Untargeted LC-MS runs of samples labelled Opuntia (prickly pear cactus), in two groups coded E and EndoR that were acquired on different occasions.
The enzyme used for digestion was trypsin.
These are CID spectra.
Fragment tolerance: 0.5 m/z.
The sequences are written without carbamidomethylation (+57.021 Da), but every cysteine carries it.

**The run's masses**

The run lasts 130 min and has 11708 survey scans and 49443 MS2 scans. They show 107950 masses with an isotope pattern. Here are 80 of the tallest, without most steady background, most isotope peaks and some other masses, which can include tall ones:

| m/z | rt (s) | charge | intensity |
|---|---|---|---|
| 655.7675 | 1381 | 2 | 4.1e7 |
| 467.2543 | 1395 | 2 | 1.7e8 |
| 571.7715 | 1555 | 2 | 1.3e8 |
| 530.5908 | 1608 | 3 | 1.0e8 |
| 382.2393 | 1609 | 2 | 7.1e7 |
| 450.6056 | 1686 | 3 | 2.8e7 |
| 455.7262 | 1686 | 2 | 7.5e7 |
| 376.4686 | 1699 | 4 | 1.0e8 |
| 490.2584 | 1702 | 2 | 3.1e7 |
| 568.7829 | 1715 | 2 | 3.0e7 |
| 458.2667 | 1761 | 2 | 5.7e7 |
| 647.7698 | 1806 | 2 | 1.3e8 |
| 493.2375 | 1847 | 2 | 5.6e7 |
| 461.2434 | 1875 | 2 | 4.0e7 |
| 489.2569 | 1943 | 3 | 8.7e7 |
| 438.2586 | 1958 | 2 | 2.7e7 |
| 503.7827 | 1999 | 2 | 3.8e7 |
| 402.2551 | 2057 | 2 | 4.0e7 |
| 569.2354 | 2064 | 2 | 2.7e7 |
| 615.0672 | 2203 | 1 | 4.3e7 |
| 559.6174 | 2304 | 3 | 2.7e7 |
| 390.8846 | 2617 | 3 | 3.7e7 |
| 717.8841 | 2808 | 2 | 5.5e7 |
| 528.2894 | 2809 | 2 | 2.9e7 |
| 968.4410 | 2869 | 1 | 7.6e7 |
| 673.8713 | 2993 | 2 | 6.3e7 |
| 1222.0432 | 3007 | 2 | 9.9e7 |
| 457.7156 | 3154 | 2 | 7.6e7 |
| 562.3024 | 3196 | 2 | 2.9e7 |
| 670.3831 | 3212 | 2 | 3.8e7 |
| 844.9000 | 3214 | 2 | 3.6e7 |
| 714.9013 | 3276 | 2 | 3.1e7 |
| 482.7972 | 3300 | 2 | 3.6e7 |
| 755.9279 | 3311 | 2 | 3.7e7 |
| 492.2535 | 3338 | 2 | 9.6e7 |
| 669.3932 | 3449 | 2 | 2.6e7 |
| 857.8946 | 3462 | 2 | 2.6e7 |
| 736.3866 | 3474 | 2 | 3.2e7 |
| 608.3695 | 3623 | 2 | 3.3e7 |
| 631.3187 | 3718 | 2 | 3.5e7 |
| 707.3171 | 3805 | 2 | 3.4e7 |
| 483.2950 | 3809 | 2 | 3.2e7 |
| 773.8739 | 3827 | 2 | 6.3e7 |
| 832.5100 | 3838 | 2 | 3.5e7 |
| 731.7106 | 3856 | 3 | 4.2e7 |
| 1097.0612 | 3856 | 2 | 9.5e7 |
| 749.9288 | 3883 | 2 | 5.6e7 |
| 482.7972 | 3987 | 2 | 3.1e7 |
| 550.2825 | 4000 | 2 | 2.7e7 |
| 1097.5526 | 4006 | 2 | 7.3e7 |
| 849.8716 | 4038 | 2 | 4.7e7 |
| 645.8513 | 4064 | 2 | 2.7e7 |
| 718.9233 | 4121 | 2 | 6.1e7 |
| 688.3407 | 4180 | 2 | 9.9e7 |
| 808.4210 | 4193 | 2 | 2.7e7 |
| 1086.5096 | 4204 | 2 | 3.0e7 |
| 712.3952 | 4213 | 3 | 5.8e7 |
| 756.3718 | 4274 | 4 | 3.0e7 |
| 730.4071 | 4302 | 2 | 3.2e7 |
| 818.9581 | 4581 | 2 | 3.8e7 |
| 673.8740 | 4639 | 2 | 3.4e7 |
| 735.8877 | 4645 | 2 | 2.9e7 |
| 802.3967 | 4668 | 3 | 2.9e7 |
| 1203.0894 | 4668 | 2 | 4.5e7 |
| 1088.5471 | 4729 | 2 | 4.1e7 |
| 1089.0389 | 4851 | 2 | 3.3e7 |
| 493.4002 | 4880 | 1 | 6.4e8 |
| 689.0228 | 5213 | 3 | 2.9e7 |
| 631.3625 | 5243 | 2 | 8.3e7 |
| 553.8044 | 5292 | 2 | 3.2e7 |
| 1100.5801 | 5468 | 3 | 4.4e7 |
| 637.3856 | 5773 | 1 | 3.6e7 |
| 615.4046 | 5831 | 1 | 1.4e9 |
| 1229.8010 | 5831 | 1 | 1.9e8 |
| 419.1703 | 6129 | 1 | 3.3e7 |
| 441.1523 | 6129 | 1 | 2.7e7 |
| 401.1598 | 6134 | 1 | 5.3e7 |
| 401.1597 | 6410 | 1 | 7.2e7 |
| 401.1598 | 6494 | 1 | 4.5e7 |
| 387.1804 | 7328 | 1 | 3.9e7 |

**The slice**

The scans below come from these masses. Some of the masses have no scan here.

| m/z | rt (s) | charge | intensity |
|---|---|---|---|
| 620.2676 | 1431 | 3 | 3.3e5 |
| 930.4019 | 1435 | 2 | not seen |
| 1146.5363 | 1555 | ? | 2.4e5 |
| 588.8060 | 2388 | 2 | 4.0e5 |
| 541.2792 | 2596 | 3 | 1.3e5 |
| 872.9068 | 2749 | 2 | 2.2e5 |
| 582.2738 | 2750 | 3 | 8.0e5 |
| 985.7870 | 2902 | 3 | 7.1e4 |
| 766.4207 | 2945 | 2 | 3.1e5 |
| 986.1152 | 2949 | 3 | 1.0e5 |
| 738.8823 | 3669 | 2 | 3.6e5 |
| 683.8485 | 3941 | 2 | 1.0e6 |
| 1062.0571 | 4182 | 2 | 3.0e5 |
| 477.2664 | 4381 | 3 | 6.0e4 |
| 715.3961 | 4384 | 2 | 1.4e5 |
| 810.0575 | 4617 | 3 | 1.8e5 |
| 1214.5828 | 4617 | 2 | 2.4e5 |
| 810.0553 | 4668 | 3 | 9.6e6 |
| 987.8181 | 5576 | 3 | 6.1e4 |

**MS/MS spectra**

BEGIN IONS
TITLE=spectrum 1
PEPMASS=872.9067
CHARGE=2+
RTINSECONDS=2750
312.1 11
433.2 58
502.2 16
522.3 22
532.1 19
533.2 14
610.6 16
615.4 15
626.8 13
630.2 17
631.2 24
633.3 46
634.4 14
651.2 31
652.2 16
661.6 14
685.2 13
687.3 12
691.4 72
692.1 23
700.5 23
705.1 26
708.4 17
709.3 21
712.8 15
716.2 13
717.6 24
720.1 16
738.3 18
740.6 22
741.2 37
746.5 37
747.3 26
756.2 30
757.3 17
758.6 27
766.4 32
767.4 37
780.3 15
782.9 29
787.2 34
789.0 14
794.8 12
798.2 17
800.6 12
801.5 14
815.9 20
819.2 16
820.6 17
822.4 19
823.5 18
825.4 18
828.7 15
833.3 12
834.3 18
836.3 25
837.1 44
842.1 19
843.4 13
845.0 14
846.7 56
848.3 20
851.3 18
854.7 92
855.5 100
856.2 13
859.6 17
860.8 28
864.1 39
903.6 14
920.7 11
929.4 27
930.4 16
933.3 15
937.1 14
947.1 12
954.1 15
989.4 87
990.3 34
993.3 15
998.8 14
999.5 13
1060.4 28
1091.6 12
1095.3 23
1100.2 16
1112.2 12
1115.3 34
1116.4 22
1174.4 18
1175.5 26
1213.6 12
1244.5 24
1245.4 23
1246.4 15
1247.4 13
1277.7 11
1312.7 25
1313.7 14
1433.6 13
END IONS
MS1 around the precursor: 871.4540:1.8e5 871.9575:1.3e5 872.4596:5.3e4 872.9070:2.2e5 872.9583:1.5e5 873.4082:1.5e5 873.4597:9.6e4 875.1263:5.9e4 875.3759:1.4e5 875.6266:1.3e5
Peptide call: TYVHESVYDEFVEK - 90%
Identified fragments:
522.3: y4
630.2: b5
651.2: y5
652.2: y5 M+1
691.4: y11++
741.2: y12++
766.4: y6
798.2: b7-H2O
822.4: y13++
864.1: precursor-H2O++
929.4: y7
930.4: y7 M+1
1115.3: y9
1116.4: y9 M+1
1244.5: y10
1245.4: y10 M+1

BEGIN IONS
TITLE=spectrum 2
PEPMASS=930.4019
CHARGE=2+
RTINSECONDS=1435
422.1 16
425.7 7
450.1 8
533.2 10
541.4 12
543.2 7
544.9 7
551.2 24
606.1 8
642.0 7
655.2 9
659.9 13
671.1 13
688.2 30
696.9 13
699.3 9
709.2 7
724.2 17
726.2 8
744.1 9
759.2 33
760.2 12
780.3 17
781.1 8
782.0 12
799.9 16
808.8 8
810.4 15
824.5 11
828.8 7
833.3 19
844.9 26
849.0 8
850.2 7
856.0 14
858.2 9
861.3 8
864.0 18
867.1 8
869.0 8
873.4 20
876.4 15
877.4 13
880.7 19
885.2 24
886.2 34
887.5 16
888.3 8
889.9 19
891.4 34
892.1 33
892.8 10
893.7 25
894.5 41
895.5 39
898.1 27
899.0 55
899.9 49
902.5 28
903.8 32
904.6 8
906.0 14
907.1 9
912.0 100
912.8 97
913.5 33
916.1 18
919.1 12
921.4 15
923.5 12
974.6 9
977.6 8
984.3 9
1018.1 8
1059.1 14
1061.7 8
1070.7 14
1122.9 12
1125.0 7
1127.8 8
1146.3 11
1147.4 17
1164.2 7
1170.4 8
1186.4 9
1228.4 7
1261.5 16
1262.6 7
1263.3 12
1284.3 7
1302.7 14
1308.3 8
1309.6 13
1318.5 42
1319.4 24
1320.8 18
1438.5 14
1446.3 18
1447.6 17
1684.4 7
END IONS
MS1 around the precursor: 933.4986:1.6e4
Peptide call: VAEIQGDEEEAHECSR via the M+1 peak - 99%
Identified fragments:
422.1: y3
533.2: y4-H2O
541.4: b5
551.2: y4
659.9: y11++
688.2: y5
759.2: y6
760.2: y6 M+1
780.3: y13++
844.9: y14++
1146.3: y9
1261.5: y10
1262.6: y10 M+1
1318.5: y11
1319.4: y11 M+1
1684.4: b15

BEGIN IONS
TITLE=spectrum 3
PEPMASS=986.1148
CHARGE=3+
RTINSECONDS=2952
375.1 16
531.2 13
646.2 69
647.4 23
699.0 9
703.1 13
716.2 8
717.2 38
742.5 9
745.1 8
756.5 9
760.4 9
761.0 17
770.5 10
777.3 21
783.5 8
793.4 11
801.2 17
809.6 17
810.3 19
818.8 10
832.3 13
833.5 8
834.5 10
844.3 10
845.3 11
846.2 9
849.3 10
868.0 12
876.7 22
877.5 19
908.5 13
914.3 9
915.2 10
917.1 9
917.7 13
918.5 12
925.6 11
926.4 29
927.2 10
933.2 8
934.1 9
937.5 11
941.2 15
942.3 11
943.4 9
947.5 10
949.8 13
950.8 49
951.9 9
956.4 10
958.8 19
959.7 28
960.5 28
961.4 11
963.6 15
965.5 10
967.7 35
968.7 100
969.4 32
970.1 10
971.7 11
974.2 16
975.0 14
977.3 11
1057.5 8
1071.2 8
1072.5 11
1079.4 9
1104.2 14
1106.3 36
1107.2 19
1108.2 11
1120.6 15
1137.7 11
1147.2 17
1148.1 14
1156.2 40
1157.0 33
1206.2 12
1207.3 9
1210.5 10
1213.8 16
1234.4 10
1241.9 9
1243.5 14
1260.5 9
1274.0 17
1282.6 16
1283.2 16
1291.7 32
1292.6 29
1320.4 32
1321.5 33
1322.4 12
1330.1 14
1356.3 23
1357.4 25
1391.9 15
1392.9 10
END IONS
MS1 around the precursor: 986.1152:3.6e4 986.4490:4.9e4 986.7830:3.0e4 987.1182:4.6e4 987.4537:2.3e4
Peptide call: WLATDKEPYSTSASVDVDCNAN(deam)GVEAR - 98%
Identified fragments:
375.1: y3
531.2: y5
646.2: y6
647.4: y6 M+1
717.2: y7
818.8: b15++
844.3: b7
1106.3: y10
1107.2: y10 M+1
1120.6: b20++
1156.2: b21++
1241.9: b23++
1291.7: b24++
1320.4: y12
1321.5: y12 M+1
1356.3: b25++

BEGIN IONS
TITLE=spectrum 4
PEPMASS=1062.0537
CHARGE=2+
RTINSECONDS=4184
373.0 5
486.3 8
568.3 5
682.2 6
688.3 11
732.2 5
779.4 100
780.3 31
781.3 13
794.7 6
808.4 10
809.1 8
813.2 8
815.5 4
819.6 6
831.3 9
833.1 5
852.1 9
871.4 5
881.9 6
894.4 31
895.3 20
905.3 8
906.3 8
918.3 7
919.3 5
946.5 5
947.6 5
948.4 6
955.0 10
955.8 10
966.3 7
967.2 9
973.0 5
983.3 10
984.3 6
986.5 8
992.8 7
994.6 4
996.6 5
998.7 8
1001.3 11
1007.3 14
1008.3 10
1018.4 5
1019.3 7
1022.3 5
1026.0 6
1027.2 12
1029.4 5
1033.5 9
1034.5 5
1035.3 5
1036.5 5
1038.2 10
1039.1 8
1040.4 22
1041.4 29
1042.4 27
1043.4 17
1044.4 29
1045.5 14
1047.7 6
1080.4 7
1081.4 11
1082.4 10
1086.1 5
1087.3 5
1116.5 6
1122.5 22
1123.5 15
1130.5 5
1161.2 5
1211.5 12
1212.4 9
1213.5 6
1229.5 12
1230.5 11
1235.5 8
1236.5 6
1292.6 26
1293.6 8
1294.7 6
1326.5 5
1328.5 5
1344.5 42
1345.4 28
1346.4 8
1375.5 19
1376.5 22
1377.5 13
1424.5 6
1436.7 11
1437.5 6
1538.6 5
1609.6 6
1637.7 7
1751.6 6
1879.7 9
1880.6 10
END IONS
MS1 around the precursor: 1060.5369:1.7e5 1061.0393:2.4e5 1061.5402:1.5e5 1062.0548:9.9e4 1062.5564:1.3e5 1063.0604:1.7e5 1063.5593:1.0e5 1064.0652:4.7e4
Peptide call: TIAGTAANMGIDIDPPVLEPK - 99%
Identified fragments:
373.0: y3
486.3: y4
779.4: y7
780.3: y7 M+1
813.2: b9-H2O
831.3: b9
871.4: b10-NH3
894.4: y8
895.3: y8 M+1
955.0: y19++
983.3: b11-H2O
1001.3: b11
1007.3: y9
1008.3: y9 M+1
1116.5: b12
1122.5: y10
1123.5: y10 M+1
1211.5: b13-H2O
1229.5: b13
1230.5: b13 M+1
1292.6: y12
1293.6: y12 M+1
1326.5: b14-H2O
1344.5: b14
1345.4: b14 M+1
1424.5: b15-NH3
1538.6: b16
1637.7: b17
1879.7: b19
1880.6: b19 M+1

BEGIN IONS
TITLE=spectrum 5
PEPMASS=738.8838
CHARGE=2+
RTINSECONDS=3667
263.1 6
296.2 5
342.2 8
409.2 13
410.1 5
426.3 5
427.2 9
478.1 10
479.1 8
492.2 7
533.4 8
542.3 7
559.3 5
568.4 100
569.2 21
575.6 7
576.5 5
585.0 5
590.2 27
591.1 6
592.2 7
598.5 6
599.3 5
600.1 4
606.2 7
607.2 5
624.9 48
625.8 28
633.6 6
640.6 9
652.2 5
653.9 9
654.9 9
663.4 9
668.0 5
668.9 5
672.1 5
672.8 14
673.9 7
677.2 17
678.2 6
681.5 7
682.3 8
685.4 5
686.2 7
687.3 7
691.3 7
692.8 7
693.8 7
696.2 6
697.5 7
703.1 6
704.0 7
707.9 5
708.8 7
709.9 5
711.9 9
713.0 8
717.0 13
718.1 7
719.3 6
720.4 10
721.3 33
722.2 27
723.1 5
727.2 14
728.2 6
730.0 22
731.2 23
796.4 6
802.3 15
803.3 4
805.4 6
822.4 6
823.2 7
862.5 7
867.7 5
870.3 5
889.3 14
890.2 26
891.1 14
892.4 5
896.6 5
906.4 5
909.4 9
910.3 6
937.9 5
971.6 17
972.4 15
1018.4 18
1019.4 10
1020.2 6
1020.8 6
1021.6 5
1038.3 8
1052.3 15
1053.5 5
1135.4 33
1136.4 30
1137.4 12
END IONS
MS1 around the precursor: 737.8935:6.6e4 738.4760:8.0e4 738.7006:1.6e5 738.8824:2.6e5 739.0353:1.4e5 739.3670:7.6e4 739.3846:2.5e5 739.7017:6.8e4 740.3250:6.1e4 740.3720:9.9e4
Peptide call: LDLPESTEIFGQK - 99%
Identified fragments:
342.2: b3
568.4: y10++ or b5
592.2: y5
624.9: y11++
721.3: y6
730.0: precursor-H2O++
822.4: y7
909.4: y8
910.3: y8 M+1
1135.4: y10
1136.4: y10 M+1

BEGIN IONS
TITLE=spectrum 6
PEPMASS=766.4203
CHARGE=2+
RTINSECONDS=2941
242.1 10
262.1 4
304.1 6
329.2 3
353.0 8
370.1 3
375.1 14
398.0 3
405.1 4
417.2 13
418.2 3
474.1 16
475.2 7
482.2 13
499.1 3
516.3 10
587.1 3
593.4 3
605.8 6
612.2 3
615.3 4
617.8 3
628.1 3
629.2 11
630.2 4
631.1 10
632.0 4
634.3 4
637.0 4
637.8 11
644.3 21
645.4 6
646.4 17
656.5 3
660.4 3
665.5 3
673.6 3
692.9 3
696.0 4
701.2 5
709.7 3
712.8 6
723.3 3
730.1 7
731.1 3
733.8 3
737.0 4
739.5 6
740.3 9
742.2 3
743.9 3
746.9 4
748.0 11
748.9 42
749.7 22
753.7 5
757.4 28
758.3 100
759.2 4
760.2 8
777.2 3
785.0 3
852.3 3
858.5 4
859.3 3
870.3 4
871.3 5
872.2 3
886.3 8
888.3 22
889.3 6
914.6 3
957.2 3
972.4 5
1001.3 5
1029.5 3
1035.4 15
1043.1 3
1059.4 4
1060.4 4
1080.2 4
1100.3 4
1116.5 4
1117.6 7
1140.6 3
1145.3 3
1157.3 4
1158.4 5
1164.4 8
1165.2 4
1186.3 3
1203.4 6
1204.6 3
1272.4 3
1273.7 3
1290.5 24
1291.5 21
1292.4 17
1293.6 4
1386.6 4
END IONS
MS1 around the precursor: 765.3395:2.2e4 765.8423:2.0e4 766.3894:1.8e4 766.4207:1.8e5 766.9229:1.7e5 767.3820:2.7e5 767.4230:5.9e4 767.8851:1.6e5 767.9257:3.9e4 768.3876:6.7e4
Peptide call: LQSSGSNTIGLVLDK - 99%
Identified fragments:
242.1: b2
262.1: y2
329.2: b3
375.1: y3
398.0: b4-H2O
474.1: y4
475.2: y4 M+1
644.3: y6
645.4: y6 M+1
740.3: y7-NH3
858.5: y8
870.3: b9-H2O
871.3: b9-NH3
872.2: b9-NH3 M+1
888.3: b9
889.3: b9 M+1
972.4: y9
1059.4: y10
1116.5: y11
1140.6: b12-NH3
1290.5: y13
1291.5: y13 M+1

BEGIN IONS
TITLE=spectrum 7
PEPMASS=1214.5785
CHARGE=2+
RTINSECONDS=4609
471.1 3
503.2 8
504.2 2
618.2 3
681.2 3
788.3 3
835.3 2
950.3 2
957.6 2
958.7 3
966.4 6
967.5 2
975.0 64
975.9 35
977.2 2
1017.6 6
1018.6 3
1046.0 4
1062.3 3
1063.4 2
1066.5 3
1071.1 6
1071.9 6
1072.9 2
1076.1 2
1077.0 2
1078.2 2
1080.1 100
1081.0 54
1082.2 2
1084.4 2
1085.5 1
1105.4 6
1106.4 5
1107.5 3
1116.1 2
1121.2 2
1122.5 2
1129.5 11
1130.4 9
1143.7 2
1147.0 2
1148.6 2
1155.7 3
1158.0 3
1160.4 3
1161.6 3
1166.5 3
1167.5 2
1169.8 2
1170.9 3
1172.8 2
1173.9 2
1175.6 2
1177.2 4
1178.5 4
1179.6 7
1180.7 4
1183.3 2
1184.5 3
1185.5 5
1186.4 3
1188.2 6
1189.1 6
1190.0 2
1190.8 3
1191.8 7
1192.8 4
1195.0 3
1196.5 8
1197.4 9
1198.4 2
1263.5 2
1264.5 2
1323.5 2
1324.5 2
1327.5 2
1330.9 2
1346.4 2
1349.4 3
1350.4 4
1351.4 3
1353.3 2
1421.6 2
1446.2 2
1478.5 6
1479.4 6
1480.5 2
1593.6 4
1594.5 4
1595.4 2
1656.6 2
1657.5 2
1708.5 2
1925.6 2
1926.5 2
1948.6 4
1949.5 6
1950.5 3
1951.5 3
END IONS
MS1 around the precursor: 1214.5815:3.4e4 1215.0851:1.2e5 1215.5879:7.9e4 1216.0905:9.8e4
Peptide call: GLVPLPGSNDESWCQGLDGLASR - 98%
Identified fragments:
503.2: y5
504.2: y5 M+1
618.2: y6
975.0: y18++
1080.1: y20++
1129.5: y21++
1148.6: b12-H2O
1166.5: b12
1167.5: b12 M+1
1593.6: y14
1594.5: y14 M+1

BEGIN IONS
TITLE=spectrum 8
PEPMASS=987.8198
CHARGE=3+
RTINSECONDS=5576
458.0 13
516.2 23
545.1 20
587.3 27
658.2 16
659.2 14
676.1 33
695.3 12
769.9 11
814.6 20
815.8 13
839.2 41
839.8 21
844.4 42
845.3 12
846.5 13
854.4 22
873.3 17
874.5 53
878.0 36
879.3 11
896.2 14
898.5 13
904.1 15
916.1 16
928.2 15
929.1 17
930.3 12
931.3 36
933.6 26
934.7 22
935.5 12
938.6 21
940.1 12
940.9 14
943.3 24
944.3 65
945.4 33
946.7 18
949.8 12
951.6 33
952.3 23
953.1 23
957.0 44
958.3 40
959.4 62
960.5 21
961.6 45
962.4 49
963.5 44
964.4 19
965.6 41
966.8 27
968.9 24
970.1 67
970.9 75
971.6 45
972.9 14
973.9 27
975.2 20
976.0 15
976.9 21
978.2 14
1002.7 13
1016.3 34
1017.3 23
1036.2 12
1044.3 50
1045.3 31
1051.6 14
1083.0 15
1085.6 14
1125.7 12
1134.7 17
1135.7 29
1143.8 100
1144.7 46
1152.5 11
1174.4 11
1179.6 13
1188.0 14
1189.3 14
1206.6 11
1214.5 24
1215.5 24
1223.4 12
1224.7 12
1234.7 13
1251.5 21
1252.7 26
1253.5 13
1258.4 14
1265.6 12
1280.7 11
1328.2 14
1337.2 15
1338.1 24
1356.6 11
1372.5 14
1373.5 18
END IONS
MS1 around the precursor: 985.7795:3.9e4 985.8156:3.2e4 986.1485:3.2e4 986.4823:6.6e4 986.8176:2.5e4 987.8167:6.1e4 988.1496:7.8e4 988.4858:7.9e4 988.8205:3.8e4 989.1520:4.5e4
Peptide call: SGAEISMPGMMDTVLNLGLNDEVAGGLAAK - 90%
Identified fragments:
458.0: b5
516.2: y6
545.1: b6
587.3: y7
676.1: b7
874.5: b17++
878.0: y18++
943.3: b10-H2O
959.4: b19++
1016.3: b20++
1044.3: y11
1045.3: y11 M+1
1143.8: y23++
1188.0: b23++
1214.5: y13
1223.4: b24++
1252.7: y25++
1280.7: b26++
1337.2: b27++
1372.5: b28++
1373.5: y27++

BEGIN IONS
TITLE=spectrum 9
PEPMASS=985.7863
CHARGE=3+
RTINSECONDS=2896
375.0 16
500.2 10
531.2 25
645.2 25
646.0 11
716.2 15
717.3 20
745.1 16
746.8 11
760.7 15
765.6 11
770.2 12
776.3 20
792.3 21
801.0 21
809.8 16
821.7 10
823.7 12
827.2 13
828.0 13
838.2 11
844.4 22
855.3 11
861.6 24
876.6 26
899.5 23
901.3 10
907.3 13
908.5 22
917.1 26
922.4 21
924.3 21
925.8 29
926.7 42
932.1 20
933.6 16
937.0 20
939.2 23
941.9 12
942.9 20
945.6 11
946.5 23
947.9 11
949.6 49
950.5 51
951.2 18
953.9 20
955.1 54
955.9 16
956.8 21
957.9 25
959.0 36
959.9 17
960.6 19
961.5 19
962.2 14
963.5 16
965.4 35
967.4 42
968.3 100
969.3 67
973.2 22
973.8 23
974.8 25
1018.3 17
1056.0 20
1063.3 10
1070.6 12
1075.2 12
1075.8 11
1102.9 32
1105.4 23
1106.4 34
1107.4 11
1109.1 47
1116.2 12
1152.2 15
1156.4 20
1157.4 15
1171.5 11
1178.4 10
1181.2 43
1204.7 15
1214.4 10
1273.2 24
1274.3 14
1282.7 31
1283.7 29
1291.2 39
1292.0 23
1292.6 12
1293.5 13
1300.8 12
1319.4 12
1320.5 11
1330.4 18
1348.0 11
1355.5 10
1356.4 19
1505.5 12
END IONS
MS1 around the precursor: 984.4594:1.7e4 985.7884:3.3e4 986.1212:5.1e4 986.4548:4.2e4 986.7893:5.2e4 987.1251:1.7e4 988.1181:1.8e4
Against scan 3, this peptide measures about 0.99 Da lighter. Recurring here: that scan's b7, y3 and y5.
Peptide call: WLATDKEPYSTSASVDVDCNANGVEAR - 99%
Identified fragments:
375.0: y3
531.2: y5
645.2: y6
646.0: y6 M+1
716.2: y7
844.4: b7
876.6: b16++
926.7: y18++
1105.4: y10
1291.2: b24++
1292.6: b11
1319.4: y12
1320.5: y12 M+1
1355.5: b25++

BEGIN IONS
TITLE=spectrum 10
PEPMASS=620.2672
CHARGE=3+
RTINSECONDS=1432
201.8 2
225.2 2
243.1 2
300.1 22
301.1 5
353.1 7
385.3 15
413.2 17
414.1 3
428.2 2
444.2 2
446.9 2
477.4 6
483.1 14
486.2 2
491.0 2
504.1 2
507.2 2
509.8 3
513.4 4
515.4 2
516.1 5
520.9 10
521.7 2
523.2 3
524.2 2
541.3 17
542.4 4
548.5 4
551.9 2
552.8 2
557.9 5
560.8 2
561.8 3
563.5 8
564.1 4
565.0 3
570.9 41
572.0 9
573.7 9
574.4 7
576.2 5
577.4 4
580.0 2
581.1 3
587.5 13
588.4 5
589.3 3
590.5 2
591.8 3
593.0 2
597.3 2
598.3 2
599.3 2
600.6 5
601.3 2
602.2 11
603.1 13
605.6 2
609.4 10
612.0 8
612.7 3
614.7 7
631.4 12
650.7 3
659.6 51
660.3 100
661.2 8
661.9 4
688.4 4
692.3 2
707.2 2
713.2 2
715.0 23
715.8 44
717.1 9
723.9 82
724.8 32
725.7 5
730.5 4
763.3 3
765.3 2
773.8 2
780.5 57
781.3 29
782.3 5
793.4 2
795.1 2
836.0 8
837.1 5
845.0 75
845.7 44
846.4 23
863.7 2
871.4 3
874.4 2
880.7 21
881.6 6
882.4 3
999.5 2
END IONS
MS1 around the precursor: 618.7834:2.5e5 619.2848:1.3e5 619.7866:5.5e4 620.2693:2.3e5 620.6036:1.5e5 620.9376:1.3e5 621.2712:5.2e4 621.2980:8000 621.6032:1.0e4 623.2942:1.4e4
Peptide call: VAEIQGDEEEAHECSR - 98%
Identified fragments:
300.1: b3
385.3: a4
413.2: b4
414.1: b4 M+1
483.1: y12+++
520.9: y13+++
541.3: b5
542.4: b5 M+1
573.7: y9++
587.5: y15+++
598.3: b6
631.4: y10++
659.6: y11++
713.2: b7
715.0: y12-H2O++
723.9: y12++
780.5: y13++
836.0: y14-H2O++
845.0: y14++
880.7: y15++

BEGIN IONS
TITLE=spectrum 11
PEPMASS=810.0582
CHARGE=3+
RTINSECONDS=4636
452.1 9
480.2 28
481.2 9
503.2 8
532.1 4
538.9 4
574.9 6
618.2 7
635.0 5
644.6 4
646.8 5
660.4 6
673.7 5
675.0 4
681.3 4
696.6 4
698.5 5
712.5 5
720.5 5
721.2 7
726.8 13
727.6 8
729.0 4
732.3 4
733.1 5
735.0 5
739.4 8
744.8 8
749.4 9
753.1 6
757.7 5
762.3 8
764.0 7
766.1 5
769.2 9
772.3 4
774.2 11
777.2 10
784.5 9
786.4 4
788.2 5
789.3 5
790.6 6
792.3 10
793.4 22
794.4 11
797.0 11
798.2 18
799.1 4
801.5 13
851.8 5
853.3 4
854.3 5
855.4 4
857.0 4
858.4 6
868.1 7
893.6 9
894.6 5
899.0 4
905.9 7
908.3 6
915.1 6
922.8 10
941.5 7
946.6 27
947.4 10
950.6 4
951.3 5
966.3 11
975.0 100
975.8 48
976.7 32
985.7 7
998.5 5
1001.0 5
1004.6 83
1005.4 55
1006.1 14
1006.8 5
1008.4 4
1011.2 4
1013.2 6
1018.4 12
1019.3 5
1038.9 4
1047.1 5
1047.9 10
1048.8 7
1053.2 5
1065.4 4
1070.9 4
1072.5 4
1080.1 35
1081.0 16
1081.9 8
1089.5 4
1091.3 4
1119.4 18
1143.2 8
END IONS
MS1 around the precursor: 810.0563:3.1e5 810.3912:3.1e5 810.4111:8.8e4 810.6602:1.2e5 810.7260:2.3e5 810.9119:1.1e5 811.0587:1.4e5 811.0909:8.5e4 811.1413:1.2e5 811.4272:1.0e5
Same neutral mass as scan 7, at another charge and at about the same time. Recurring here: scan 7's y5, y18++ and y20++.
Peptide call: GLVPLPGSNDESWCQGLDGLASR - 90%
Identified fragments:
480.2: b5
481.2: b5 M+1
503.2: y5
950.6: b10
975.0: y18++
1080.1: y20++

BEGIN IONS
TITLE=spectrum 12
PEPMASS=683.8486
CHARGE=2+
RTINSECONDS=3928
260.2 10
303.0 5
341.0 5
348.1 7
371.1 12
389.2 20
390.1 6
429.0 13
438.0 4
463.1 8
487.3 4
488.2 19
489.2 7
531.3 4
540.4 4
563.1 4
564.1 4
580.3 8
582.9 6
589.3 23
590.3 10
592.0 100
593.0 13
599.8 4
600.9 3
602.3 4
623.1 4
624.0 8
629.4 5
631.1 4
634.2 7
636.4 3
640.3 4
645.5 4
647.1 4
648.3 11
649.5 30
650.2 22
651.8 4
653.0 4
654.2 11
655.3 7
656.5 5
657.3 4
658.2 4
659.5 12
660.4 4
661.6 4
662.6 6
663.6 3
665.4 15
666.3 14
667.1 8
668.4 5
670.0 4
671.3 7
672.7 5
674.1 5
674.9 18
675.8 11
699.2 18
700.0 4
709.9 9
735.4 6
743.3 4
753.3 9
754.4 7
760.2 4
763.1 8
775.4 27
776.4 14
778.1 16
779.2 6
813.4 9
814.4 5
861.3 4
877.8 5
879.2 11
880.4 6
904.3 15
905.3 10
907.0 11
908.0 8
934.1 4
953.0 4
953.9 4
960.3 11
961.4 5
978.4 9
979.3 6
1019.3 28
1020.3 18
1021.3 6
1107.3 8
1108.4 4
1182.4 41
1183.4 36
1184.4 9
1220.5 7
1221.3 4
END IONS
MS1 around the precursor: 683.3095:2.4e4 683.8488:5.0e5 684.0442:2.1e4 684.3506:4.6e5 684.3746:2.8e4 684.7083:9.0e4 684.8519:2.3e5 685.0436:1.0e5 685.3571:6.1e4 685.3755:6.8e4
Peptide call: ALYDEWTVELK - 99%
Identified fragments:
260.2: y2
348.1: b3
371.1: y3-H2O
389.2: y3
390.1: y3 M+1
463.1: b4
488.2: y4
489.2: y4 M+1
589.3: y5
590.3: y5 M+1
592.0: b5 or y9++
648.3: y10++
674.9: precursor-H2O++
760.2: b6-H2O
775.4: y6
776.4: y6 M+1
778.1: b6
779.2: b6 M+1
861.3: b7-H2O
879.2: b7
880.4: b7 M+1
904.3: y7
905.3: y7 M+1
960.3: b8-H2O
961.4: b8-H2O M+1
978.4: b8
979.3: b8 M+1
1019.3: y8
1020.3: y8 M+1
1107.3: b9
1108.4: b9 M+1
1182.4: y9
1183.4: y9 M+1
1220.5: b10
1221.3: b10 M+1

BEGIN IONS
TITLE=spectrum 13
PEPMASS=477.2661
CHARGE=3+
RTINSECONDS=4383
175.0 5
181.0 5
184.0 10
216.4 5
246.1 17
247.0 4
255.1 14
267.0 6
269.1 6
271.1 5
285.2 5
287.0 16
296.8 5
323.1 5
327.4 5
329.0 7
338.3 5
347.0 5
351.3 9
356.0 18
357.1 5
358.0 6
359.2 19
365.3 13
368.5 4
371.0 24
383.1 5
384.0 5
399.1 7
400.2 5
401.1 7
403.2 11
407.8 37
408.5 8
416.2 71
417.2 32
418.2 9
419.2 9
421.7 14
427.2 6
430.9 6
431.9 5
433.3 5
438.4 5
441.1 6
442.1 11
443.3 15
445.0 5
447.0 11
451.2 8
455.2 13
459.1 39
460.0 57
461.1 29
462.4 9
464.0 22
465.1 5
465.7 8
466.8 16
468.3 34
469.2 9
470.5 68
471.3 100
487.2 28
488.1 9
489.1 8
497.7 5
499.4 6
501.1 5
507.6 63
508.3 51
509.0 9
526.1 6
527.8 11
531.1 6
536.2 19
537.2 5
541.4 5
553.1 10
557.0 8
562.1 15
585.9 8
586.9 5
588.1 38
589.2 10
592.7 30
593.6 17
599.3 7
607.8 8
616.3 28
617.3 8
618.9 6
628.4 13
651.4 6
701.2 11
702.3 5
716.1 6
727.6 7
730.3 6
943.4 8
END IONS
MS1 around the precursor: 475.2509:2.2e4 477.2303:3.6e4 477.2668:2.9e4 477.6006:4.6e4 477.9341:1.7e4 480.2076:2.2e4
Peptide call: TNMAAVLLEAGLAR - 99%
Identified fragments:
175.0: y1
246.1: y2
347.0: b3
351.3: b7++
359.2: y3
365.3: y7++
401.1: b4-NH3
407.8: b8++
416.2: y4
421.7: y8++
487.2: y5
488.1: y5 M+1
507.6: b10++
536.2: b11++
588.1: b6
589.2: b6 M+1
592.7: b12++
607.8: y12++
616.3: y6
617.3: y6 M+1
628.4: b13++
701.2: b7
702.3: b7 M+1
943.4: b9

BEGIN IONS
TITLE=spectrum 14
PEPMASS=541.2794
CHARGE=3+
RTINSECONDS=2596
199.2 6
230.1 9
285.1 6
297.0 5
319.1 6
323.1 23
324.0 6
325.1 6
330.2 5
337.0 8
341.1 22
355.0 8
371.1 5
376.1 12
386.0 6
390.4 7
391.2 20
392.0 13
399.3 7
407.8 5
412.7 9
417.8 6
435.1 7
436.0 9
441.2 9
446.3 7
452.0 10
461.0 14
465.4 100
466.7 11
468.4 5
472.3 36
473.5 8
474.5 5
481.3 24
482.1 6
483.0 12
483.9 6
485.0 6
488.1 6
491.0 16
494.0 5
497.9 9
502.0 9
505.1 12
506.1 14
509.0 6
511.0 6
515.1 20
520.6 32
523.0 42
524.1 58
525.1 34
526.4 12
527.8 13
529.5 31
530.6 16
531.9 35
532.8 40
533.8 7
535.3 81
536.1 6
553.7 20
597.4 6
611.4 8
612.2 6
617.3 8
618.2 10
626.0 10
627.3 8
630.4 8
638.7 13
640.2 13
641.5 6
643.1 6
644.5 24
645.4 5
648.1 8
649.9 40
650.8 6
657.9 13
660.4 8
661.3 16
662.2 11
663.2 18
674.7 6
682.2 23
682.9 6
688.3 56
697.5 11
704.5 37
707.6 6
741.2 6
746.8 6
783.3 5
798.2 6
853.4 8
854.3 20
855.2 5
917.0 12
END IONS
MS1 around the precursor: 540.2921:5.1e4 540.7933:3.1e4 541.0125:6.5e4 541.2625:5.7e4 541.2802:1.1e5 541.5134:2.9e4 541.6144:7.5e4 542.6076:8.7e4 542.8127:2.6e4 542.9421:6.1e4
Peptide call: LPHLTVYGTDYNTK - 75%
Identified fragments:
330.2: b3-H2O
412.7: b7++
441.2: b8++
481.3: y8++
535.3: precursor-H2O+++
640.2: y5
661.3: b6
688.3: b12++
741.2: y6

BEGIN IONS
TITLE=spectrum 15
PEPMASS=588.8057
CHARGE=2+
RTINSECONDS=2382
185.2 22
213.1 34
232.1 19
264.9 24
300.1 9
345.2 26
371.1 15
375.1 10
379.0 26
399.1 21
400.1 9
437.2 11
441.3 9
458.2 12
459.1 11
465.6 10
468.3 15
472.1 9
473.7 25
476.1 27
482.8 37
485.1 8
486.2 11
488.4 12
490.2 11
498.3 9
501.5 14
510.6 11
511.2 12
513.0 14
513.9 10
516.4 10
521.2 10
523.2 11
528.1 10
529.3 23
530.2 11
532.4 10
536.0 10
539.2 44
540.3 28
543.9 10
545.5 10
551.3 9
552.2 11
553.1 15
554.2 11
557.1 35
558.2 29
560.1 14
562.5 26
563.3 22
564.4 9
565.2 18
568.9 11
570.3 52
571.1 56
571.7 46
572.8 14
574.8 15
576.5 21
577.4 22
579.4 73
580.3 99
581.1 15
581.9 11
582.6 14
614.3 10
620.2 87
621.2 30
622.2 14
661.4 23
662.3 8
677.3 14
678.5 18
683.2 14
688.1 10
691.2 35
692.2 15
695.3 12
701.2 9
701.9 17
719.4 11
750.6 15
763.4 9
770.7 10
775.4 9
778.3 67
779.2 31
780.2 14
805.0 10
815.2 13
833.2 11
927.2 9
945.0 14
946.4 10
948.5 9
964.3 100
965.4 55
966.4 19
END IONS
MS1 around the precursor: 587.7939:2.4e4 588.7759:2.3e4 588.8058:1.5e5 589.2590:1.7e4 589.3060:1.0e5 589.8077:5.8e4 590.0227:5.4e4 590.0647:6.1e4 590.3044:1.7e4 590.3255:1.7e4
Peptide call: VLGESAGSMLGR - 99%
Identified fragments:
213.1: b2
232.1: y2
345.2: y3
399.1: b4
458.2: a5 or y4-H2O
476.1: y4
482.8: y10++
486.2: b5
539.2: y11++ or b6-H2O
557.1: b6
614.3: b7
620.2: y6
621.2: y6 M+1
683.2: b8-H2O
691.2: y7
692.2: y7 M+1
701.2: b8
778.3: y8
779.2: y8 M+1
946.4: y10-H2O
964.3: y10
965.4: y10 M+1

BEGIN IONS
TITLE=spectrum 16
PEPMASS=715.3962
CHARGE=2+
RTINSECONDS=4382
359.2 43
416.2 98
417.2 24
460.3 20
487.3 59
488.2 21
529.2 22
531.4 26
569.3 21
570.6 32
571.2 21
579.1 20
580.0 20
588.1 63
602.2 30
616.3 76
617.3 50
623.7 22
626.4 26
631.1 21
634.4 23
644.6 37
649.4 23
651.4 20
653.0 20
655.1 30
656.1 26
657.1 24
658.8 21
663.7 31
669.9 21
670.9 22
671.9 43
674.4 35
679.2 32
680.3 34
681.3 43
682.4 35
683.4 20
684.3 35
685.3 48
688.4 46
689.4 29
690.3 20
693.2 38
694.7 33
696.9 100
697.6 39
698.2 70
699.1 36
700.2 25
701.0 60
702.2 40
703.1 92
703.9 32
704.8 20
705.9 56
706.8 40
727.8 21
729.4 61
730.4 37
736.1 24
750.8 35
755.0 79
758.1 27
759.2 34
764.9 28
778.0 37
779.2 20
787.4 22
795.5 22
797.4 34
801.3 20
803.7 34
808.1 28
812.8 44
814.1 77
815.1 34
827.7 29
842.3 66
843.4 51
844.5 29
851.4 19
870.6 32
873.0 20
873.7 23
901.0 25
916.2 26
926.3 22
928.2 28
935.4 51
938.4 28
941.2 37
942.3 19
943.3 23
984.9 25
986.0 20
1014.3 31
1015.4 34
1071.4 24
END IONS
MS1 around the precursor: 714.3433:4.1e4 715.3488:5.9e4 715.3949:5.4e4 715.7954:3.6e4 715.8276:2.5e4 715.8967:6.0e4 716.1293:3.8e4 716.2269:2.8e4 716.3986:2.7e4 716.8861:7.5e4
The same neutral mass as scan 13, at another charge and at about the same time. Recurring here: scan 13's b6, y3, y4, y5 and y6.
Peptide call: TNMAAVLLEAGLAR - 99%
Identified fragments:
359.2: y3
416.2: y4
417.2: y4 M+1
487.3: y5
488.2: y5 M+1
571.2: b6-NH3
588.1: b6
616.3: y6
729.4: y7
730.4: y7 M+1
842.3: y8
1071.4: b11

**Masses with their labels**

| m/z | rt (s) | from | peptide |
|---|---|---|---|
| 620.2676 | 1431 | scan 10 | VAEIQGDEEEAHECSR |
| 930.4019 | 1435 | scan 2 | VAEIQGDEEEAHECSR via the M+1 peak |
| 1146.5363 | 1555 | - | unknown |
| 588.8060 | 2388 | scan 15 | VLGESAGSMLGR |
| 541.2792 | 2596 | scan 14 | LPHLTVYGTDYNTK (uncertain) |
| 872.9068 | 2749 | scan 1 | TYVHESVYDEFVEK |
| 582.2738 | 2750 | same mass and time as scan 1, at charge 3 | TYVHESVYDEFVEK |
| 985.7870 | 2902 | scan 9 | WLATDKEPYSTSASVDVDCNANGVEAR |
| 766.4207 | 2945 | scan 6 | LQSSGSNTIGLVLDK |
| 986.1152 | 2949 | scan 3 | WLATDKEPYSTSASVDVDCNAN(deam)GVEAR |
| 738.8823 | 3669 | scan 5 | LDLPESTEIFGQK |
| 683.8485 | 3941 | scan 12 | ALYDEWTVELK |
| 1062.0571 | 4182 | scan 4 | TIAGTAANMGIDIDPPVLEPK |
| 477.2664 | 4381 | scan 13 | TNMAAVLLEAGLAR |
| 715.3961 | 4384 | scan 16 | TNMAAVLLEAGLAR |
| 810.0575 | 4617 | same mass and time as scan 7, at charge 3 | GLVPLPGSNDESWCQGLDGLASR |
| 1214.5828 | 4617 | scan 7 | GLVPLPGSNDESWCQGLDGLASR |
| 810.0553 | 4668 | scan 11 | GLVPLPGSNDESWCQGLDGLASR |
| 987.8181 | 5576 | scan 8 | SGAEISMPGMMDTVLNLGLNDEVAGGLAAK |